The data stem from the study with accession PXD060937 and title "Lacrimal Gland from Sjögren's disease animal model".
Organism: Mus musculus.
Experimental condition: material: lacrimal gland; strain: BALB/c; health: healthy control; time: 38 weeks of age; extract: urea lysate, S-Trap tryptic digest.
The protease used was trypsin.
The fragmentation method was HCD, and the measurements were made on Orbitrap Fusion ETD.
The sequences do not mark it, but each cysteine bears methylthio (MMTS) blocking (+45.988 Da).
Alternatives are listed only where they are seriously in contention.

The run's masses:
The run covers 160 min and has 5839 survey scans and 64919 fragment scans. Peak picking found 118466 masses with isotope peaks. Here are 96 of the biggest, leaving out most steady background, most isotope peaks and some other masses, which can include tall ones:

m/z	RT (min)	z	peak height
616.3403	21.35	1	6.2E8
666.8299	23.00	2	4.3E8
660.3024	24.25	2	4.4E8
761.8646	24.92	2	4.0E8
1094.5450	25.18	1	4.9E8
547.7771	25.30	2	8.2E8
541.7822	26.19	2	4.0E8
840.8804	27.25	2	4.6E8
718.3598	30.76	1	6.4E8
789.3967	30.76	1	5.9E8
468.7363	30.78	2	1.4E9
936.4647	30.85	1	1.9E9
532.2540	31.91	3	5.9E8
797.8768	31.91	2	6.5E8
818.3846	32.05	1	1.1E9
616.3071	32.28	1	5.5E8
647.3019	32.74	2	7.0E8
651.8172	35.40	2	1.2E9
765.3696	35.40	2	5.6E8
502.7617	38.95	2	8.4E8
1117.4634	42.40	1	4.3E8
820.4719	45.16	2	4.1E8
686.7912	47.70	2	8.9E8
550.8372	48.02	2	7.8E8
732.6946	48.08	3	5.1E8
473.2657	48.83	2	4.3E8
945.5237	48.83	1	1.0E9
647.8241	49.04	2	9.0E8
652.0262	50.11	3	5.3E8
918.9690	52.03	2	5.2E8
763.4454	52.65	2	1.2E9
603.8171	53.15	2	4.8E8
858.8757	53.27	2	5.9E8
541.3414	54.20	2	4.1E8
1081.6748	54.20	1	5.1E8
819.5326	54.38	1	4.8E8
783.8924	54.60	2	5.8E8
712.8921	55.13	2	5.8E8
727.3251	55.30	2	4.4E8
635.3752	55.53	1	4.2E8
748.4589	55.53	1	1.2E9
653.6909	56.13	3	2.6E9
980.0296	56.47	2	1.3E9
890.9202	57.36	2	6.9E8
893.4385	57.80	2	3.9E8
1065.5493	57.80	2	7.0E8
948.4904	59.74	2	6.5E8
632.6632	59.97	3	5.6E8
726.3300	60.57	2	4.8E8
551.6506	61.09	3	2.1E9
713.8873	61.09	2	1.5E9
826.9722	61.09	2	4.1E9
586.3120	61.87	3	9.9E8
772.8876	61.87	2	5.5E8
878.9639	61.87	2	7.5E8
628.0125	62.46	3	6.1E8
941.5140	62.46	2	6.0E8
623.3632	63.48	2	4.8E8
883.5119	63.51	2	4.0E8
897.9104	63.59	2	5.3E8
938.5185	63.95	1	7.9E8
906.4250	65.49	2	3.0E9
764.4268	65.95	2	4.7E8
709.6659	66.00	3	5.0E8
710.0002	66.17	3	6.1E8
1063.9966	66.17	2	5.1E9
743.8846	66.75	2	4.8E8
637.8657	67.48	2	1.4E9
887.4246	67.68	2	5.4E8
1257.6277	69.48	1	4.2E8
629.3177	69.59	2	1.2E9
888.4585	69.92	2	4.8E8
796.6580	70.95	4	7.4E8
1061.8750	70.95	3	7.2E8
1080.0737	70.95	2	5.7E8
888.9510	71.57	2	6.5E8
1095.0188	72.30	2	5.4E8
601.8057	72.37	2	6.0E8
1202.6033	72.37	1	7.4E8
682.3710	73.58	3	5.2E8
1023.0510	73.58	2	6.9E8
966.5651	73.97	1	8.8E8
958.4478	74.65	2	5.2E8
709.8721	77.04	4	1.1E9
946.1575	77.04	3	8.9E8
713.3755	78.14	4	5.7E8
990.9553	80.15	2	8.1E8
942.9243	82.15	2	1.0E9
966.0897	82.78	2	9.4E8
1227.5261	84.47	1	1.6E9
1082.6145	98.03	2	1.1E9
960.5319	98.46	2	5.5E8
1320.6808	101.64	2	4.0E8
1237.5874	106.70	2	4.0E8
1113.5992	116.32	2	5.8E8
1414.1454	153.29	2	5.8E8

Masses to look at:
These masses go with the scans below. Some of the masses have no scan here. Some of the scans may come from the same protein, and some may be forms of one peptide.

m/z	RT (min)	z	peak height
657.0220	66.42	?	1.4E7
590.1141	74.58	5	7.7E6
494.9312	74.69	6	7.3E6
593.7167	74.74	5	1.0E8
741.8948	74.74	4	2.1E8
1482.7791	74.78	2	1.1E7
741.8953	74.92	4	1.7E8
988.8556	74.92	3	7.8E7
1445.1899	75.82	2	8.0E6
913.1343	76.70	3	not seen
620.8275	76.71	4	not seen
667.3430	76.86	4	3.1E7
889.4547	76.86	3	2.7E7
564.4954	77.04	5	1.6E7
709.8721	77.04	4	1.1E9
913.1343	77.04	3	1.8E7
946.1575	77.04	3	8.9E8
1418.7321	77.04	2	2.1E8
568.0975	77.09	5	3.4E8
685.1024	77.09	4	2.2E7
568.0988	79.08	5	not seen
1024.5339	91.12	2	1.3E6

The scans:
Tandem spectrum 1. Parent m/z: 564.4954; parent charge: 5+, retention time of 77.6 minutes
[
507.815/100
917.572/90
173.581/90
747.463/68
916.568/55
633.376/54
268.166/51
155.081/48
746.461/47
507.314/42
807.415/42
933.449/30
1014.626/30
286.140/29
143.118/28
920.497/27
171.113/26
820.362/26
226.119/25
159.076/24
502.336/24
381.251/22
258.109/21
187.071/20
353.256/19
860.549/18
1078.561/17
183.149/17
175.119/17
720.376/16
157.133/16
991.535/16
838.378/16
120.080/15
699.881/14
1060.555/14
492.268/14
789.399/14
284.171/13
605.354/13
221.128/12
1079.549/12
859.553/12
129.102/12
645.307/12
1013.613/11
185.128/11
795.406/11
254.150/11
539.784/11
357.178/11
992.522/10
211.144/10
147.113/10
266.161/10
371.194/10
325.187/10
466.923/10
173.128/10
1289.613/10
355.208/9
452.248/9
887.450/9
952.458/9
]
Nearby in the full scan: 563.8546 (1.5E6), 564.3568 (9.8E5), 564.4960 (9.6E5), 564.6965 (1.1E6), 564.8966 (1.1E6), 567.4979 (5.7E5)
Peak annotations: none
Proposed sequence: unknown

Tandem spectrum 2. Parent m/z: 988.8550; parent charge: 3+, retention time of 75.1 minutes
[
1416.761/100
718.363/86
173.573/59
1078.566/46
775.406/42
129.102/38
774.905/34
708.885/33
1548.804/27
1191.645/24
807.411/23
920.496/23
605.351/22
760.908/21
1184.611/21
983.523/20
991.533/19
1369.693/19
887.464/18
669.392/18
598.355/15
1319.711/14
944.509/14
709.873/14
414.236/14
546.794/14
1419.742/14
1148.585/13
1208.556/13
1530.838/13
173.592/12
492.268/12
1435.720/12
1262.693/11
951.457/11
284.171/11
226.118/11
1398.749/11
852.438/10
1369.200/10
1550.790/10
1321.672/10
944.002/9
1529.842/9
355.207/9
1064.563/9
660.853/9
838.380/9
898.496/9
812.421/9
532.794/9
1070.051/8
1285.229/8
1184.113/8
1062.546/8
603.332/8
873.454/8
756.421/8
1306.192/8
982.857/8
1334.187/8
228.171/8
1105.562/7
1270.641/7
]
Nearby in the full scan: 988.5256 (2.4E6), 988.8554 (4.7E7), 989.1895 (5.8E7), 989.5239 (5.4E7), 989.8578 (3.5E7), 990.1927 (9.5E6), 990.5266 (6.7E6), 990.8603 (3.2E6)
Peak annotations:
- 1416.761: y14
- 718.363: b15^2
- 1078.566: y10
- 775.406: b16^2+i
- 129.102: y1-H2O
- 774.905: b16^2
- 708.885: y14^2
- 1548.804: b16
- 1191.645: y11
- 807.411: y7
- 920.496: y8
- 605.351: y5
- 1184.611: y24^2+i
- 991.533: y9
- 1369.693: y28^2+i
- 887.464: b19^2
- 669.392: b7
- 598.355: b6
- 1319.711: y13
- 944.509: b20^2+i
- 414.236: b4
- 546.794: b12^2
- 1148.585: y23^2
- 1530.838: y15+i
- 492.268: y4
- 1435.720: b15
- 1262.693: y12
- 284.171: y2
- 226.118: internal PGA
- 1398.749: y14-H2O
- 1369.200: y28^2
- 944.002: b20^2
- 1529.842: y15
- 355.207: y3
- 660.853: b14^2
- 898.496: b10
- 1184.113: y24^2
- 603.332: b13^2
- 756.421: b8
- 982.857: parent-H2O^3
- 228.171: b2
Proposed sequence: KVADALASAAGHLDDLPGALSALSDLHAHK (secure)
Protein: Hemoglobin subunit alpha (Hba, P01942) (or a close relative)

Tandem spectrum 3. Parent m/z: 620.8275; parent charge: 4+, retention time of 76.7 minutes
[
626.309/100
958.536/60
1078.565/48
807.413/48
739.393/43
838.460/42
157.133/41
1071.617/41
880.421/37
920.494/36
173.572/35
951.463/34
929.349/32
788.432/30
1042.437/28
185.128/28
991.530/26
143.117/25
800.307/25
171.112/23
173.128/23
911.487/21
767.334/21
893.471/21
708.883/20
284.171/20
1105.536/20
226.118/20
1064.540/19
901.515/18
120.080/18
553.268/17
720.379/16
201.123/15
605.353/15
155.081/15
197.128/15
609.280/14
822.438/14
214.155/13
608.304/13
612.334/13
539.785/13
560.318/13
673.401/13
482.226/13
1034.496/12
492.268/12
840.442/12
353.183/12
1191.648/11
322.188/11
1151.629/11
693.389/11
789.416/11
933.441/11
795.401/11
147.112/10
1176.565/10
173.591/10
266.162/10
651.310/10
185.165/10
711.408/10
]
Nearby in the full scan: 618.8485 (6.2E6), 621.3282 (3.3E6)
Compared with scan 2, the neutral mass is about 484.26 Da lighter. Shared peaks include scan 2's y4, y5, y7, y8, y9, y10, y11 and y14^2. Moved by the same mass: that scan's b7 to 185.128 (b2 here), b15 to 951.463 (b10 here), b16 to 1064.540 (b11 here).
Peak annotations:
- 1078.565: y10
- 807.413: y7
- 157.133: a2
- 920.494: y8
- 951.463: b10
- 185.128: b2
- 991.530: y9
- 708.883: y14^2
- 284.171: y2
- 226.118: internal PGA
- 1064.540: b11
- 720.379: y6
- 605.353: y5
- 539.785: y10^2
- 492.268: y4
- 1191.648: y11
- 322.188: internal LHA
- 933.441: b10-H2O
- 147.112: y1
- 266.162: y2-H2O
Proposed sequence: LASAAGHLDDLPGALSALSDLHAHK (secure)
Protein: Hemoglobin subunit alpha (Hba, P01942) (or a close relative)

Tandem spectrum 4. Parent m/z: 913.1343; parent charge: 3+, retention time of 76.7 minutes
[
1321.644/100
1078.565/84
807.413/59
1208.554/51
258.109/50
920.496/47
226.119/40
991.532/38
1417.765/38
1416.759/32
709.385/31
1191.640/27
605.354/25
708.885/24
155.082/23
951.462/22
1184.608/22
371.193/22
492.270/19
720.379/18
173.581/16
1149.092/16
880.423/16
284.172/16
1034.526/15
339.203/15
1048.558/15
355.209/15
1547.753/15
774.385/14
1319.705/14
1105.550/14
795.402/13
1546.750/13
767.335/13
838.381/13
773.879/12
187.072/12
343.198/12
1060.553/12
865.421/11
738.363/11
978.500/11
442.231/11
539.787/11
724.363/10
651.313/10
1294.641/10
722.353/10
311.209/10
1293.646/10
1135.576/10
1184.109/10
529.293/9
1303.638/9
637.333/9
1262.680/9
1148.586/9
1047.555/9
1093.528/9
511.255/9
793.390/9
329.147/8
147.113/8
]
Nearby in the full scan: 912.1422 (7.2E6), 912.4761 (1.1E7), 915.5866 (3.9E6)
Against scan 2, this peptide measures about 227.16 Da lighter. Shared peaks include scan 2's y10, y11, y12, y13, y14, y14^2, y23^2 and y24^2. Moved by the same mass: that scan's b4 to 187.072 (b2 here), b6 to 371.193 (b4 here), b7 to 442.231 (b5 here), b15 to 1208.554 (b13 here), b16 to 1321.644 (b14 here).
Peak annotations:
- 1321.644: b14
- 1078.565: y10
- 807.413: y7
- 1208.554: b13
- 258.109: b3
- 920.496: y8
- 226.119: internal PGA
- 991.532: y9
- 1417.765: y14+i
- 1416.759: y14
- 709.385: y14^2+i
- 1191.640: y11
- 605.354: y5
- 708.885: y14^2
- 155.082: internal PG
- 1184.608: y24^2+i
- 371.193: b4
- 492.270: y4
- 720.379: y6
- 1149.092: y23^2+i
- 284.172: y2
- 339.203: internal LPGA
- 355.209: y3
- 1547.753: b17+i
- 774.385: b17^2+i
- 1319.705: y13
- 1546.750: b17
- 773.879: b17^2
- 187.072: b2
- 343.198: a4
- 1060.553: y10-H2O
- 865.421: b10
- 738.363: b16^2
- 978.500: b11
- 442.231: b5
- 539.787: y10^2
- 1294.641: a14+i
- 1293.646: a14
- 1184.109: y24^2
- 1303.638: b14-H2O
- 1262.680: y12
- 1148.586: y23^2
- 1093.528: b12
- 511.255: b6-H2O
- 147.113: y1
Proposed sequence: ADALASAAGHLDDLPGALSALSDLHAHK (secure)
Protein: Hemoglobin subunit alpha (Hba, P01942) (or a close relative)

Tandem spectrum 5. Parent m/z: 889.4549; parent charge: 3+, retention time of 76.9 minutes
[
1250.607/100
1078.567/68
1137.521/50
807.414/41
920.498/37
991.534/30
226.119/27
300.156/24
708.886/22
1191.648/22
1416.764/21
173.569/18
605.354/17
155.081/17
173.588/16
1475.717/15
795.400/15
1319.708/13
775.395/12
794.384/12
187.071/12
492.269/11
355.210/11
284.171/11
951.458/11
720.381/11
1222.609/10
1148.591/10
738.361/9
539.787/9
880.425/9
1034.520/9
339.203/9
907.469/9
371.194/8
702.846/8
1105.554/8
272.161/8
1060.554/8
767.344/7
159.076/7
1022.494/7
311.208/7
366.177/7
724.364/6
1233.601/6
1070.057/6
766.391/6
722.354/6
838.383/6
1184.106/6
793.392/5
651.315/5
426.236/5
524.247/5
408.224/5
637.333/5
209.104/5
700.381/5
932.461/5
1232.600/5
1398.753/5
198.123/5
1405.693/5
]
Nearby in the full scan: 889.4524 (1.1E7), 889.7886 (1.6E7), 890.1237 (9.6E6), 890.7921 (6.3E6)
Compared with scan 4, this peptide measures about 71.04 Da lighter. Shared peaks include that scan's y10, y10^2, y11, y13, y14, y14^2, y23^2 and y24^2. Moved by the same mass: that scan's b3 to 187.071 (b2 here), b4 to 300.156 (b3 here), b5 to 371.194 (b4 here), b10 to 794.384 (b9 here), b11 to 907.469 (b10 here).
Peak annotations:
- 1250.607: b13
- 1078.567: y10
- 1137.521: b12
- 807.414: y7
- 920.498: y8
- 991.534: y9
- 226.119: internal PGA
- 300.156: b3
- 708.886: y14^2
- 1191.648: y11
- 1416.764: y14
- 605.354: y5
- 155.081: internal PG
- 1475.717: b16
- 1319.708: y13
- 794.384: b9
- 187.071: b2
- 492.269: y4
- 355.210: y3
- 284.171: y2
- 720.381: y6
- 1222.609: a13
- 1148.591: y23^2
- 738.361: b16^2
- 539.787: y10^2
- 339.203: internal LPGA
- 907.469: b10
- 371.194: b4
- 702.846: b15^2
- 272.161: a3
- 1060.554: y10-H2O
- 159.076: a2
- 1022.494: b11
- 366.177: internal HLD
- 1233.601: b13-H2O+i
- 766.391: a9
- 1184.106: y24^2
- 426.236: internal PGALS
- 209.104: internal HA
- 1232.600: b13-H2O
- 1398.753: y14-H2O
Proposed sequence: DALASAAGHLDDLPGALSALSDLHAHK (secure)
Protein: Hemoglobin subunit alpha (Hba, P01942) (or a close relative)

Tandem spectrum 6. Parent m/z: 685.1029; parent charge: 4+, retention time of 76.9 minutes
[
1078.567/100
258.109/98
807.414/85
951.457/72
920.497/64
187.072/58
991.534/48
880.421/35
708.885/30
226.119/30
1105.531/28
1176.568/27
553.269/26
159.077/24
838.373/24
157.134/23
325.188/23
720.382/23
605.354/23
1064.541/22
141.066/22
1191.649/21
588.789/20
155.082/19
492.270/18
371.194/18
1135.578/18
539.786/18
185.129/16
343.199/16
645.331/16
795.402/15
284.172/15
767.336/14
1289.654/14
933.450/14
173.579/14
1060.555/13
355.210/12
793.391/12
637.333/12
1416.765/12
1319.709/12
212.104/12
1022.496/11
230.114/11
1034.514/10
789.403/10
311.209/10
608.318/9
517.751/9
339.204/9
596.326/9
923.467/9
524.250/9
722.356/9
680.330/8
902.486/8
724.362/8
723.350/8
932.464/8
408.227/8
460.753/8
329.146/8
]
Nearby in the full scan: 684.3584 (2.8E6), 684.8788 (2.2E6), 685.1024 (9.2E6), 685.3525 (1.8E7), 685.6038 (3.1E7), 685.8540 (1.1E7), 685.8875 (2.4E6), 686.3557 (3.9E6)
Same neutral mass as scan 4, in a different charge state and at about the same time. Recurring here: that scan's y8, y9, y10, y10^2, y11, y13, y14 and y14^2.
Peak annotations:
- 1078.567: y10
- 258.109: b3
- 807.414: y7
- 920.497: y8
- 187.072: b2
- 991.534: y9
- 708.885: y14^2
- 226.119: internal PGA
- 159.077: a2
- 157.134: internal AL-CO
- 720.382: y6
- 605.354: y5
- 1191.649: y11
- 155.082: internal PG
- 492.270: y4
- 371.194: b4
- 539.786: y10^2
- 185.129: internal AL
- 343.199: a4
- 284.172: y2
- 1060.555: y10-H2O
- 355.210: y3
- 1416.765: y14
- 1319.709: y13
- 230.114: a3
- 789.403: y7-H2O
- 339.204: internal LPGA
- 596.326: y11^2
- 902.486: y8-H2O
- 460.753: y8^2
Proposed sequence: ADALASAAGHLDDLPGALSALSDLHAHK (secure)
Protein: Hemoglobin subunit alpha (Hba, P01942) (or a close relative)

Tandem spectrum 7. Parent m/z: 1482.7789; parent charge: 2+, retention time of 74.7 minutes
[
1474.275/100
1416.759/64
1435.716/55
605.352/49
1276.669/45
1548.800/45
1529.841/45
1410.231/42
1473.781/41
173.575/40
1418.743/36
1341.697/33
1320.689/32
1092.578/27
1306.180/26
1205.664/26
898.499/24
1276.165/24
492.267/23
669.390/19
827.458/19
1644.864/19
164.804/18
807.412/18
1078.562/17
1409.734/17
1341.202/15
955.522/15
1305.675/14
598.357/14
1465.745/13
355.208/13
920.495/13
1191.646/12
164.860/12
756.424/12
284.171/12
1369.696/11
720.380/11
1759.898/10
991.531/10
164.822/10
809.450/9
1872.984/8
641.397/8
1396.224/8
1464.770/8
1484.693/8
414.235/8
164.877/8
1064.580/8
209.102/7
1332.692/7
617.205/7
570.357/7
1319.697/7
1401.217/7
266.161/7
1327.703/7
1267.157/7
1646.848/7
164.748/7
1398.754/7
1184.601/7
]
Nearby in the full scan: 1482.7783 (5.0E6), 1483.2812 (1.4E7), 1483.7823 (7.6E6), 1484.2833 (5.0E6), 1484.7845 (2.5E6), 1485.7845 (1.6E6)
Same neutral mass as scan 2, at another charge and at about the same time. Recurring here: scan 2's y7, y8, y9, y10, y11, y13, y14 and y15.
Peak annotations:
- 1474.275: parent-NH3^2
- 1416.759: y14
- 1435.716: b15
- 605.352: y5
- 1276.669: y26^2+i
- 1548.800: b16
- 1529.841: y15
- 1410.231: y29-NH3^2
- 1473.781: parent-H2O^2
- 1418.743: y29^2
- 1341.697: b28^2+i
- 1320.689: b14
- 1092.578: b12
- 1306.180: b27^2+i
- 1205.664: b13
- 898.499: b10
- 1276.165: y26^2
- 492.267: y4
- 669.390: b7
- 827.458: b9
- 1644.864: y16
- 807.412: y7
- 1078.562: y10
- 1409.734: b29^2
- 1341.202: b28^2
- 955.522: b11
- 1305.675: b27^2
- 598.357: b6
- 355.208: y3
- 920.495: y8
- 1191.646: y11
- 756.424: b8
- 284.171: y2
- 720.380: y6
- 1759.898: y17
- 991.531: y9
- 809.450: b9-H2O
- 1872.984: y18
- 641.397: a7
- 414.235: b4
- 1064.580: a12
- 209.102: internal HA
- 1332.692: b28-NH3^2
- 570.357: a6
- 1319.697: y13
- 1401.217: b29-NH3^2
- 266.161: y2-H2O
- 1267.157: y26-H2O^2
- 1398.754: y14-H2O
Proposed sequence: KVADALASAAGHLDDLPGALSALSDLHAHK (secure)
Protein: Hemoglobin subunit alpha (Hba, P01942) (or a close relative)

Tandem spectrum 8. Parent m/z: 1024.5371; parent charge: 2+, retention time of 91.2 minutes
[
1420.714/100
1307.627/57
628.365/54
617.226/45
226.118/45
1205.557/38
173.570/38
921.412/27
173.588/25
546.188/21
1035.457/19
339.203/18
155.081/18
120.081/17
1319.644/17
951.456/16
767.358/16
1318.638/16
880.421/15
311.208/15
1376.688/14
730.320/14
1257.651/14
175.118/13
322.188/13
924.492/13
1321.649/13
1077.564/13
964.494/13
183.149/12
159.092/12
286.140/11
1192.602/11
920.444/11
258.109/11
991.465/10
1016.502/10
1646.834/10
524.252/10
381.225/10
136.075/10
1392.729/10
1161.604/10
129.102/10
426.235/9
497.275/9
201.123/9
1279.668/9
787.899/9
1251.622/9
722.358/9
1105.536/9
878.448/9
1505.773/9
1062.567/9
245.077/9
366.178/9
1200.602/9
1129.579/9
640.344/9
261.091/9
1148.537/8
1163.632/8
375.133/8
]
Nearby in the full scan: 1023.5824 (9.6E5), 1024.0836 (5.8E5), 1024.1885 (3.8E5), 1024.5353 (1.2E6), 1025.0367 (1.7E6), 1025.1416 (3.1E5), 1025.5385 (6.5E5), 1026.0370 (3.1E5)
Peak annotations:
- 1420.714: b15
- 1307.627: b14
- 628.365: y7
- 226.118: internal PGA
- 339.203: internal LPGA
- 1077.564: b12
- 964.494: b11
- 286.140: b3
- 1192.602: b13
- 258.109: internal ADA
- 426.235: internal PGALS
- 497.275: internal PGALSA
- 787.899: b17^2
- 366.178: internal HLD
Proposed sequence: VADALASAAGHLDDLPGALSAL (favoured)
Protein: Hemoglobin subunit alpha (Hba, P01942) (or a close relative), if the peptide is right

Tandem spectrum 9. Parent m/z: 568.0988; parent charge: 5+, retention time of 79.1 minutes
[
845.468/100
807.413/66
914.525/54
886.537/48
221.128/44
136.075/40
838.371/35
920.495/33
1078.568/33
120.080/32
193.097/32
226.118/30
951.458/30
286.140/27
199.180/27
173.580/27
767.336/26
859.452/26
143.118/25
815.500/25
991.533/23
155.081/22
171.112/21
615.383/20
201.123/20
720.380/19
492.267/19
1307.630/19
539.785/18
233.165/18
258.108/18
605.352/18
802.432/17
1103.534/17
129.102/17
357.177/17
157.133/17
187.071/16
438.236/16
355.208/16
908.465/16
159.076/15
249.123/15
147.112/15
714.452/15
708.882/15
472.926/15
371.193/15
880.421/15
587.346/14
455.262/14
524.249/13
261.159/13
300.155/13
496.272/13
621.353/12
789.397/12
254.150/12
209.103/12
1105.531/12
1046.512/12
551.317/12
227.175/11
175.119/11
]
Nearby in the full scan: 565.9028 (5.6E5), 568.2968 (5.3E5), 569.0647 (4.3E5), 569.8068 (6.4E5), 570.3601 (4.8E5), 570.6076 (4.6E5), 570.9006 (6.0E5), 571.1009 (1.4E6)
Relative to scan 6, this peptide measures about 99.08 Da heavier. Shared peaks include scan 6's y5, y6, y7, y8, y9, y10, y10^2 and y14^2. Shifted by that mass: scan 6's b2 to 286.140 (b3 here), b3 to 357.177 (b4 here).
Peak annotations:
- 807.413: y7
- 920.495: y8
- 1078.568: y10
- 226.118: internal PGA
- 286.140: b3
- 143.118: a2
- 991.533: y9
- 171.112: b2
- 720.380: y6
- 492.267: y4
- 1307.630: b14
- 539.785: y10^2
- 258.108: internal ADA
- 605.352: y5
- 129.102: y1-H2O
- 357.177: b4
- 355.208: y3
- 147.112: y1
- 708.882: y14^2
- 472.926: y14^3
- 371.193: internal ADAL
- 300.155: internal DAL
- 496.272: y9^2
- 789.397: y7-H2O
Proposed sequence: VADALASAAGHLDDLPGALSALSDLHAHK (secure)
Protein: Hemoglobin subunit alpha (Hba, P01942) (or a close relative)

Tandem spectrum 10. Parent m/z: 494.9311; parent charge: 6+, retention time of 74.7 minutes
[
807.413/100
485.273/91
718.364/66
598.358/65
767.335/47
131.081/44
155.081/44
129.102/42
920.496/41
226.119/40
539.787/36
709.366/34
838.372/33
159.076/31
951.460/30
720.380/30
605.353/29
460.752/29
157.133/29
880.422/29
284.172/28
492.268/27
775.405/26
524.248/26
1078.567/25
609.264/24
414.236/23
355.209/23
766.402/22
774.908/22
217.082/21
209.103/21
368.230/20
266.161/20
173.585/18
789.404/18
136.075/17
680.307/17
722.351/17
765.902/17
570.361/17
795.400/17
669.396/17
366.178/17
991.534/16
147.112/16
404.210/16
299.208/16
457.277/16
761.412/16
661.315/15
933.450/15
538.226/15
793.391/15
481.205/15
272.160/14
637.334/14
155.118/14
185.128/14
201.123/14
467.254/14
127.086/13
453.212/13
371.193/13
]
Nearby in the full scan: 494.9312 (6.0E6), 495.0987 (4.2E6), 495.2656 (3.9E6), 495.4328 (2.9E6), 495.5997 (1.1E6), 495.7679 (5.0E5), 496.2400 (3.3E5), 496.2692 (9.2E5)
Same neutral mass as scan 2, at another charge and at about the same time. Recurring here: that scan's y2, y3, y4, y5, y7, y8, y9 and y10.
Peak annotations:
- 807.413: y7
- 485.273: b5
- 718.364: b15^2
- 598.358: b6
- 131.081: internal AS-CO
- 155.081: internal PG
- 129.102: y1-H2O
- 920.496: y8
- 226.119: internal PGA
- 539.787: y10^2
- 159.076: internal AS
- 720.380: y6
- 605.353: y5
- 460.752: y8^2
- 157.133: internal AL-CO
- 284.172: y2
- 492.268: y4
- 775.405: b16^2+i
- 1078.567: y10
- 414.236: b4
- 355.209: y3
- 766.402: b16-H2O^2+i
- 774.908: b16^2
- 209.103: internal HA
- 266.161: y2-H2O
- 789.404: y7-H2O
- 765.902: b16-H2O^2
- 570.361: a6
- 669.396: b7
- 366.178: internal HLD
- 991.534: y9
- 147.112: y1
- 404.210: y7^2
- 299.208: b3
- 457.277: a5
- 481.205: internal HLDD
- 272.160: internal LAS
- 185.128: internal AL
- 201.123: internal LS
- 127.086: internal PG-CO
- 453.212: internal SDLH
- 371.193: internal ADAL
Proposed sequence: KVADALASAAGHLDDLPGALSALSDLHAHK (secure)
Protein: Hemoglobin subunit alpha (Hba, P01942) (or a close relative)

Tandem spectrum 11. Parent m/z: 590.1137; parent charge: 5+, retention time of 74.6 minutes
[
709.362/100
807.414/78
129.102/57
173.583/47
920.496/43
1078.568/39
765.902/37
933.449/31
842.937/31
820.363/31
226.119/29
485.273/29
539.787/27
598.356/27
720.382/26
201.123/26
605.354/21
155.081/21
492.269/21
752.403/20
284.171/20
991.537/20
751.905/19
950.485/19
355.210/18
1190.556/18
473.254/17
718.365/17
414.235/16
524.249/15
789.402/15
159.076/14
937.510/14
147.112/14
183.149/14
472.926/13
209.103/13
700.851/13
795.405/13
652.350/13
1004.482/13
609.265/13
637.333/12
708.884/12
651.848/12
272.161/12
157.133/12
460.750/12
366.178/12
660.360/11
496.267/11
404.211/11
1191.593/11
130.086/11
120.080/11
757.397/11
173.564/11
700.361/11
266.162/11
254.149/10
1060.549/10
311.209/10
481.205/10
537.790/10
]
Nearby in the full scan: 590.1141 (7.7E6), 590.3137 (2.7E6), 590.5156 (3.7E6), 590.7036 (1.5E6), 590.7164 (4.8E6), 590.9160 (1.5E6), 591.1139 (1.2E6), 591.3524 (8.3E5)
Compared with scan 10, this peptide measures about 18.01 Da lighter. The peaks in common include that scan's y6, y7, y7^2, y8, y8^2, y9, y10 and y10^2. Shifted by that mass, divided by the ion's charge: that scan's b15^2 to 709.362, b16^2 to 765.902.
Peak annotations:
- 709.362: b15^2
- 807.414: y7
- 129.102: y1-H2O
- 920.496: y8
- 1078.568: y10
- 765.902: b16^2
- 842.937: b18^2
- 226.119: internal PGA
- 485.273: b5
- 539.787: y10^2
- 598.356: b6
- 720.382: y6
- 201.123: internal LS
- 605.354: y5
- 155.081: internal PG
- 492.269: y4
- 284.171: y2
- 991.537: y9
- 355.210: y3
- 414.235: b4
- 789.402: y7-H2O
- 159.076: internal SA
- 937.510: b11
- 147.112: y1
- 472.926: y14^3
- 209.103: internal HA
- 700.851: b15-NH3^2
- 652.350: b14^2+i
- 708.884: y14^2
- 651.848: b14^2
- 272.161: internal ALS
- 460.750: y8^2
- 366.178: internal HLD
- 660.360: y13^2
- 496.267: y9^2
- 404.211: y7^2
- 130.086: y1-NH3
- 757.397: b16-NH3^2
- 700.361: b15-H2O^2
- 266.162: y2-H2O
- 254.149: internal LAS(-18.01)
- 1060.549: y10-H2O
- 481.205: internal HLDD
- 537.790: b12^2
Proposed sequence: KVADALAS(-18.01)AAGHLDDLPGALSALSDLHAHK (favoured); else KVADALASAAGHLD(-18.01)DLPGALSALSDLHAHK (outside chance)
The doubt is over which residue is modified.
Protein: Hemoglobin subunit alpha (Hba, P01942) (or a close relative), if the peptide is right

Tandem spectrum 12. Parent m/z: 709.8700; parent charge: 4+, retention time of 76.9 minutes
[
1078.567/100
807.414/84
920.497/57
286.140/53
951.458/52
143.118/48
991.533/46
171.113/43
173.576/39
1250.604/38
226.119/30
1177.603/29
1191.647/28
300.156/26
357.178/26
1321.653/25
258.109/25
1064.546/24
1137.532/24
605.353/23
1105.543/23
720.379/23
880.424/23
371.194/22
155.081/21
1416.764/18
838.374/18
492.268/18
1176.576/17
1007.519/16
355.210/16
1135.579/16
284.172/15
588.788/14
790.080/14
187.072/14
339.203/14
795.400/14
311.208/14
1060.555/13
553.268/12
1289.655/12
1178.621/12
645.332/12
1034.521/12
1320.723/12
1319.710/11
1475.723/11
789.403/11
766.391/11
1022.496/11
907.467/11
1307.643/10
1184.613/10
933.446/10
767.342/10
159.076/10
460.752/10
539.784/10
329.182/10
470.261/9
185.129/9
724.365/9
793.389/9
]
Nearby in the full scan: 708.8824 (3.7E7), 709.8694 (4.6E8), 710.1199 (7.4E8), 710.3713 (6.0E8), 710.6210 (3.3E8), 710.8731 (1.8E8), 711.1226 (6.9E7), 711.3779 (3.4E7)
The same neutral mass as scan 9, in a different charge state, but 2 min earlier. The peaks in common include scan 9's y4, y5, y6, y7, y8, y9, y10 and y10^2.
Peak annotations:
- 1078.567: y10
- 807.414: y7
- 920.497: y8
- 286.140: b3
- 143.118: a2
- 991.533: y9
- 171.113: b2
- 226.119: internal PGA
- 1191.647: y11
- 300.156: internal DAL
- 357.178: b4
- 258.109: internal ADA
- 605.353: y5
- 720.379: y6
- 371.194: internal ADAL
- 155.081: internal PG
- 1416.764: y14
- 492.268: y4
- 355.210: y3
- 284.172: y2
- 187.072: internal AD
- 339.203: internal LPGA
- 1060.555: y10-H2O
- 1320.723: y13+i
- 1319.710: y13
- 789.403: y7-H2O
- 159.076: internal AS
- 460.752: y8^2
- 539.784: y10^2
- 329.182: a4
- 470.261: b5
- 185.129: internal AL
Proposed sequence: VADALASAAGHLDDLPGALSALSDLHAHK (secure)
Protein: Hemoglobin subunit alpha (Hba, P01942) (or a close relative)

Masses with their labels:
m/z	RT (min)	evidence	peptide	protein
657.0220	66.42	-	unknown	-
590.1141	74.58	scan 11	KVADALAS(-18.01)AAGHLDDLPGALSALSDLHAHK (uncertain)	Hba (or a close relative), if the peptide is right
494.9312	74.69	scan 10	KVADALASAAGHLDDLPGALSALSDLHAHK	Hba (or a close relative)
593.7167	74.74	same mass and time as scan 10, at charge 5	KVADALASAAGHLDDLPGALSALSDLHAHK	Hba (or a close relative)
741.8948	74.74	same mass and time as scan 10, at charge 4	KVADALASAAGHLDDLPGALSALSDLHAHK	Hba (or a close relative)
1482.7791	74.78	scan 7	KVADALASAAGHLDDLPGALSALSDLHAHK	Hba (or a close relative)
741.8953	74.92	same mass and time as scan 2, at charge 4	KVADALASAAGHLDDLPGALSALSDLHAHK	Hba (or a close relative)
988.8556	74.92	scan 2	KVADALASAAGHLDDLPGALSALSDLHAHK	Hba (or a close relative)
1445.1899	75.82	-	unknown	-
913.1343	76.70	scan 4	ADALASAAGHLDDLPGALSALSDLHAHK	Hba (or a close relative)
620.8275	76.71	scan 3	LASAAGHLDDLPGALSALSDLHAHK	Hba (or a close relative)
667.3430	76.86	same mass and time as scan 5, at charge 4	DALASAAGHLDDLPGALSALSDLHAHK	Hba (or a close relative)
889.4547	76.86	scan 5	DALASAAGHLDDLPGALSALSDLHAHK	Hba (or a close relative)
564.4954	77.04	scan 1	unknown	-
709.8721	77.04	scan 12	VADALASAAGHLDDLPGALSALSDLHAHK	Hba (or a close relative)
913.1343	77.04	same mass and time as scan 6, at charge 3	ADALASAAGHLDDLPGALSALSDLHAHK	Hba (or a close relative)
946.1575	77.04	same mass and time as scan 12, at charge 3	VADALASAAGHLDDLPGALSALSDLHAHK	Hba (or a close relative)
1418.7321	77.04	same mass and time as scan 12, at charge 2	VADALASAAGHLDDLPGALSALSDLHAHK	Hba (or a close relative)
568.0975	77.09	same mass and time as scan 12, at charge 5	VADALASAAGHLDDLPGALSALSDLHAHK	Hba (or a close relative)
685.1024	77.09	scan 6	ADALASAAGHLDDLPGALSALSDLHAHK	Hba (or a close relative)
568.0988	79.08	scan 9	VADALASAAGHLDDLPGALSALSDLHAHK	Hba (or a close relative)
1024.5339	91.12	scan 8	VADALASAAGHLDDLPGALSAL (uncertain)	Hba (or a close relative), if the peptide is right

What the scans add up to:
- Scans 2, 3, 4, 5, 6, 7, 9, 10 and 12: 5 peptides of Hemoglobin subunit alpha (Hba, P01942). These scans cover residues 62-91 of its 142 residues. Scans 8 and 11 may belong here too.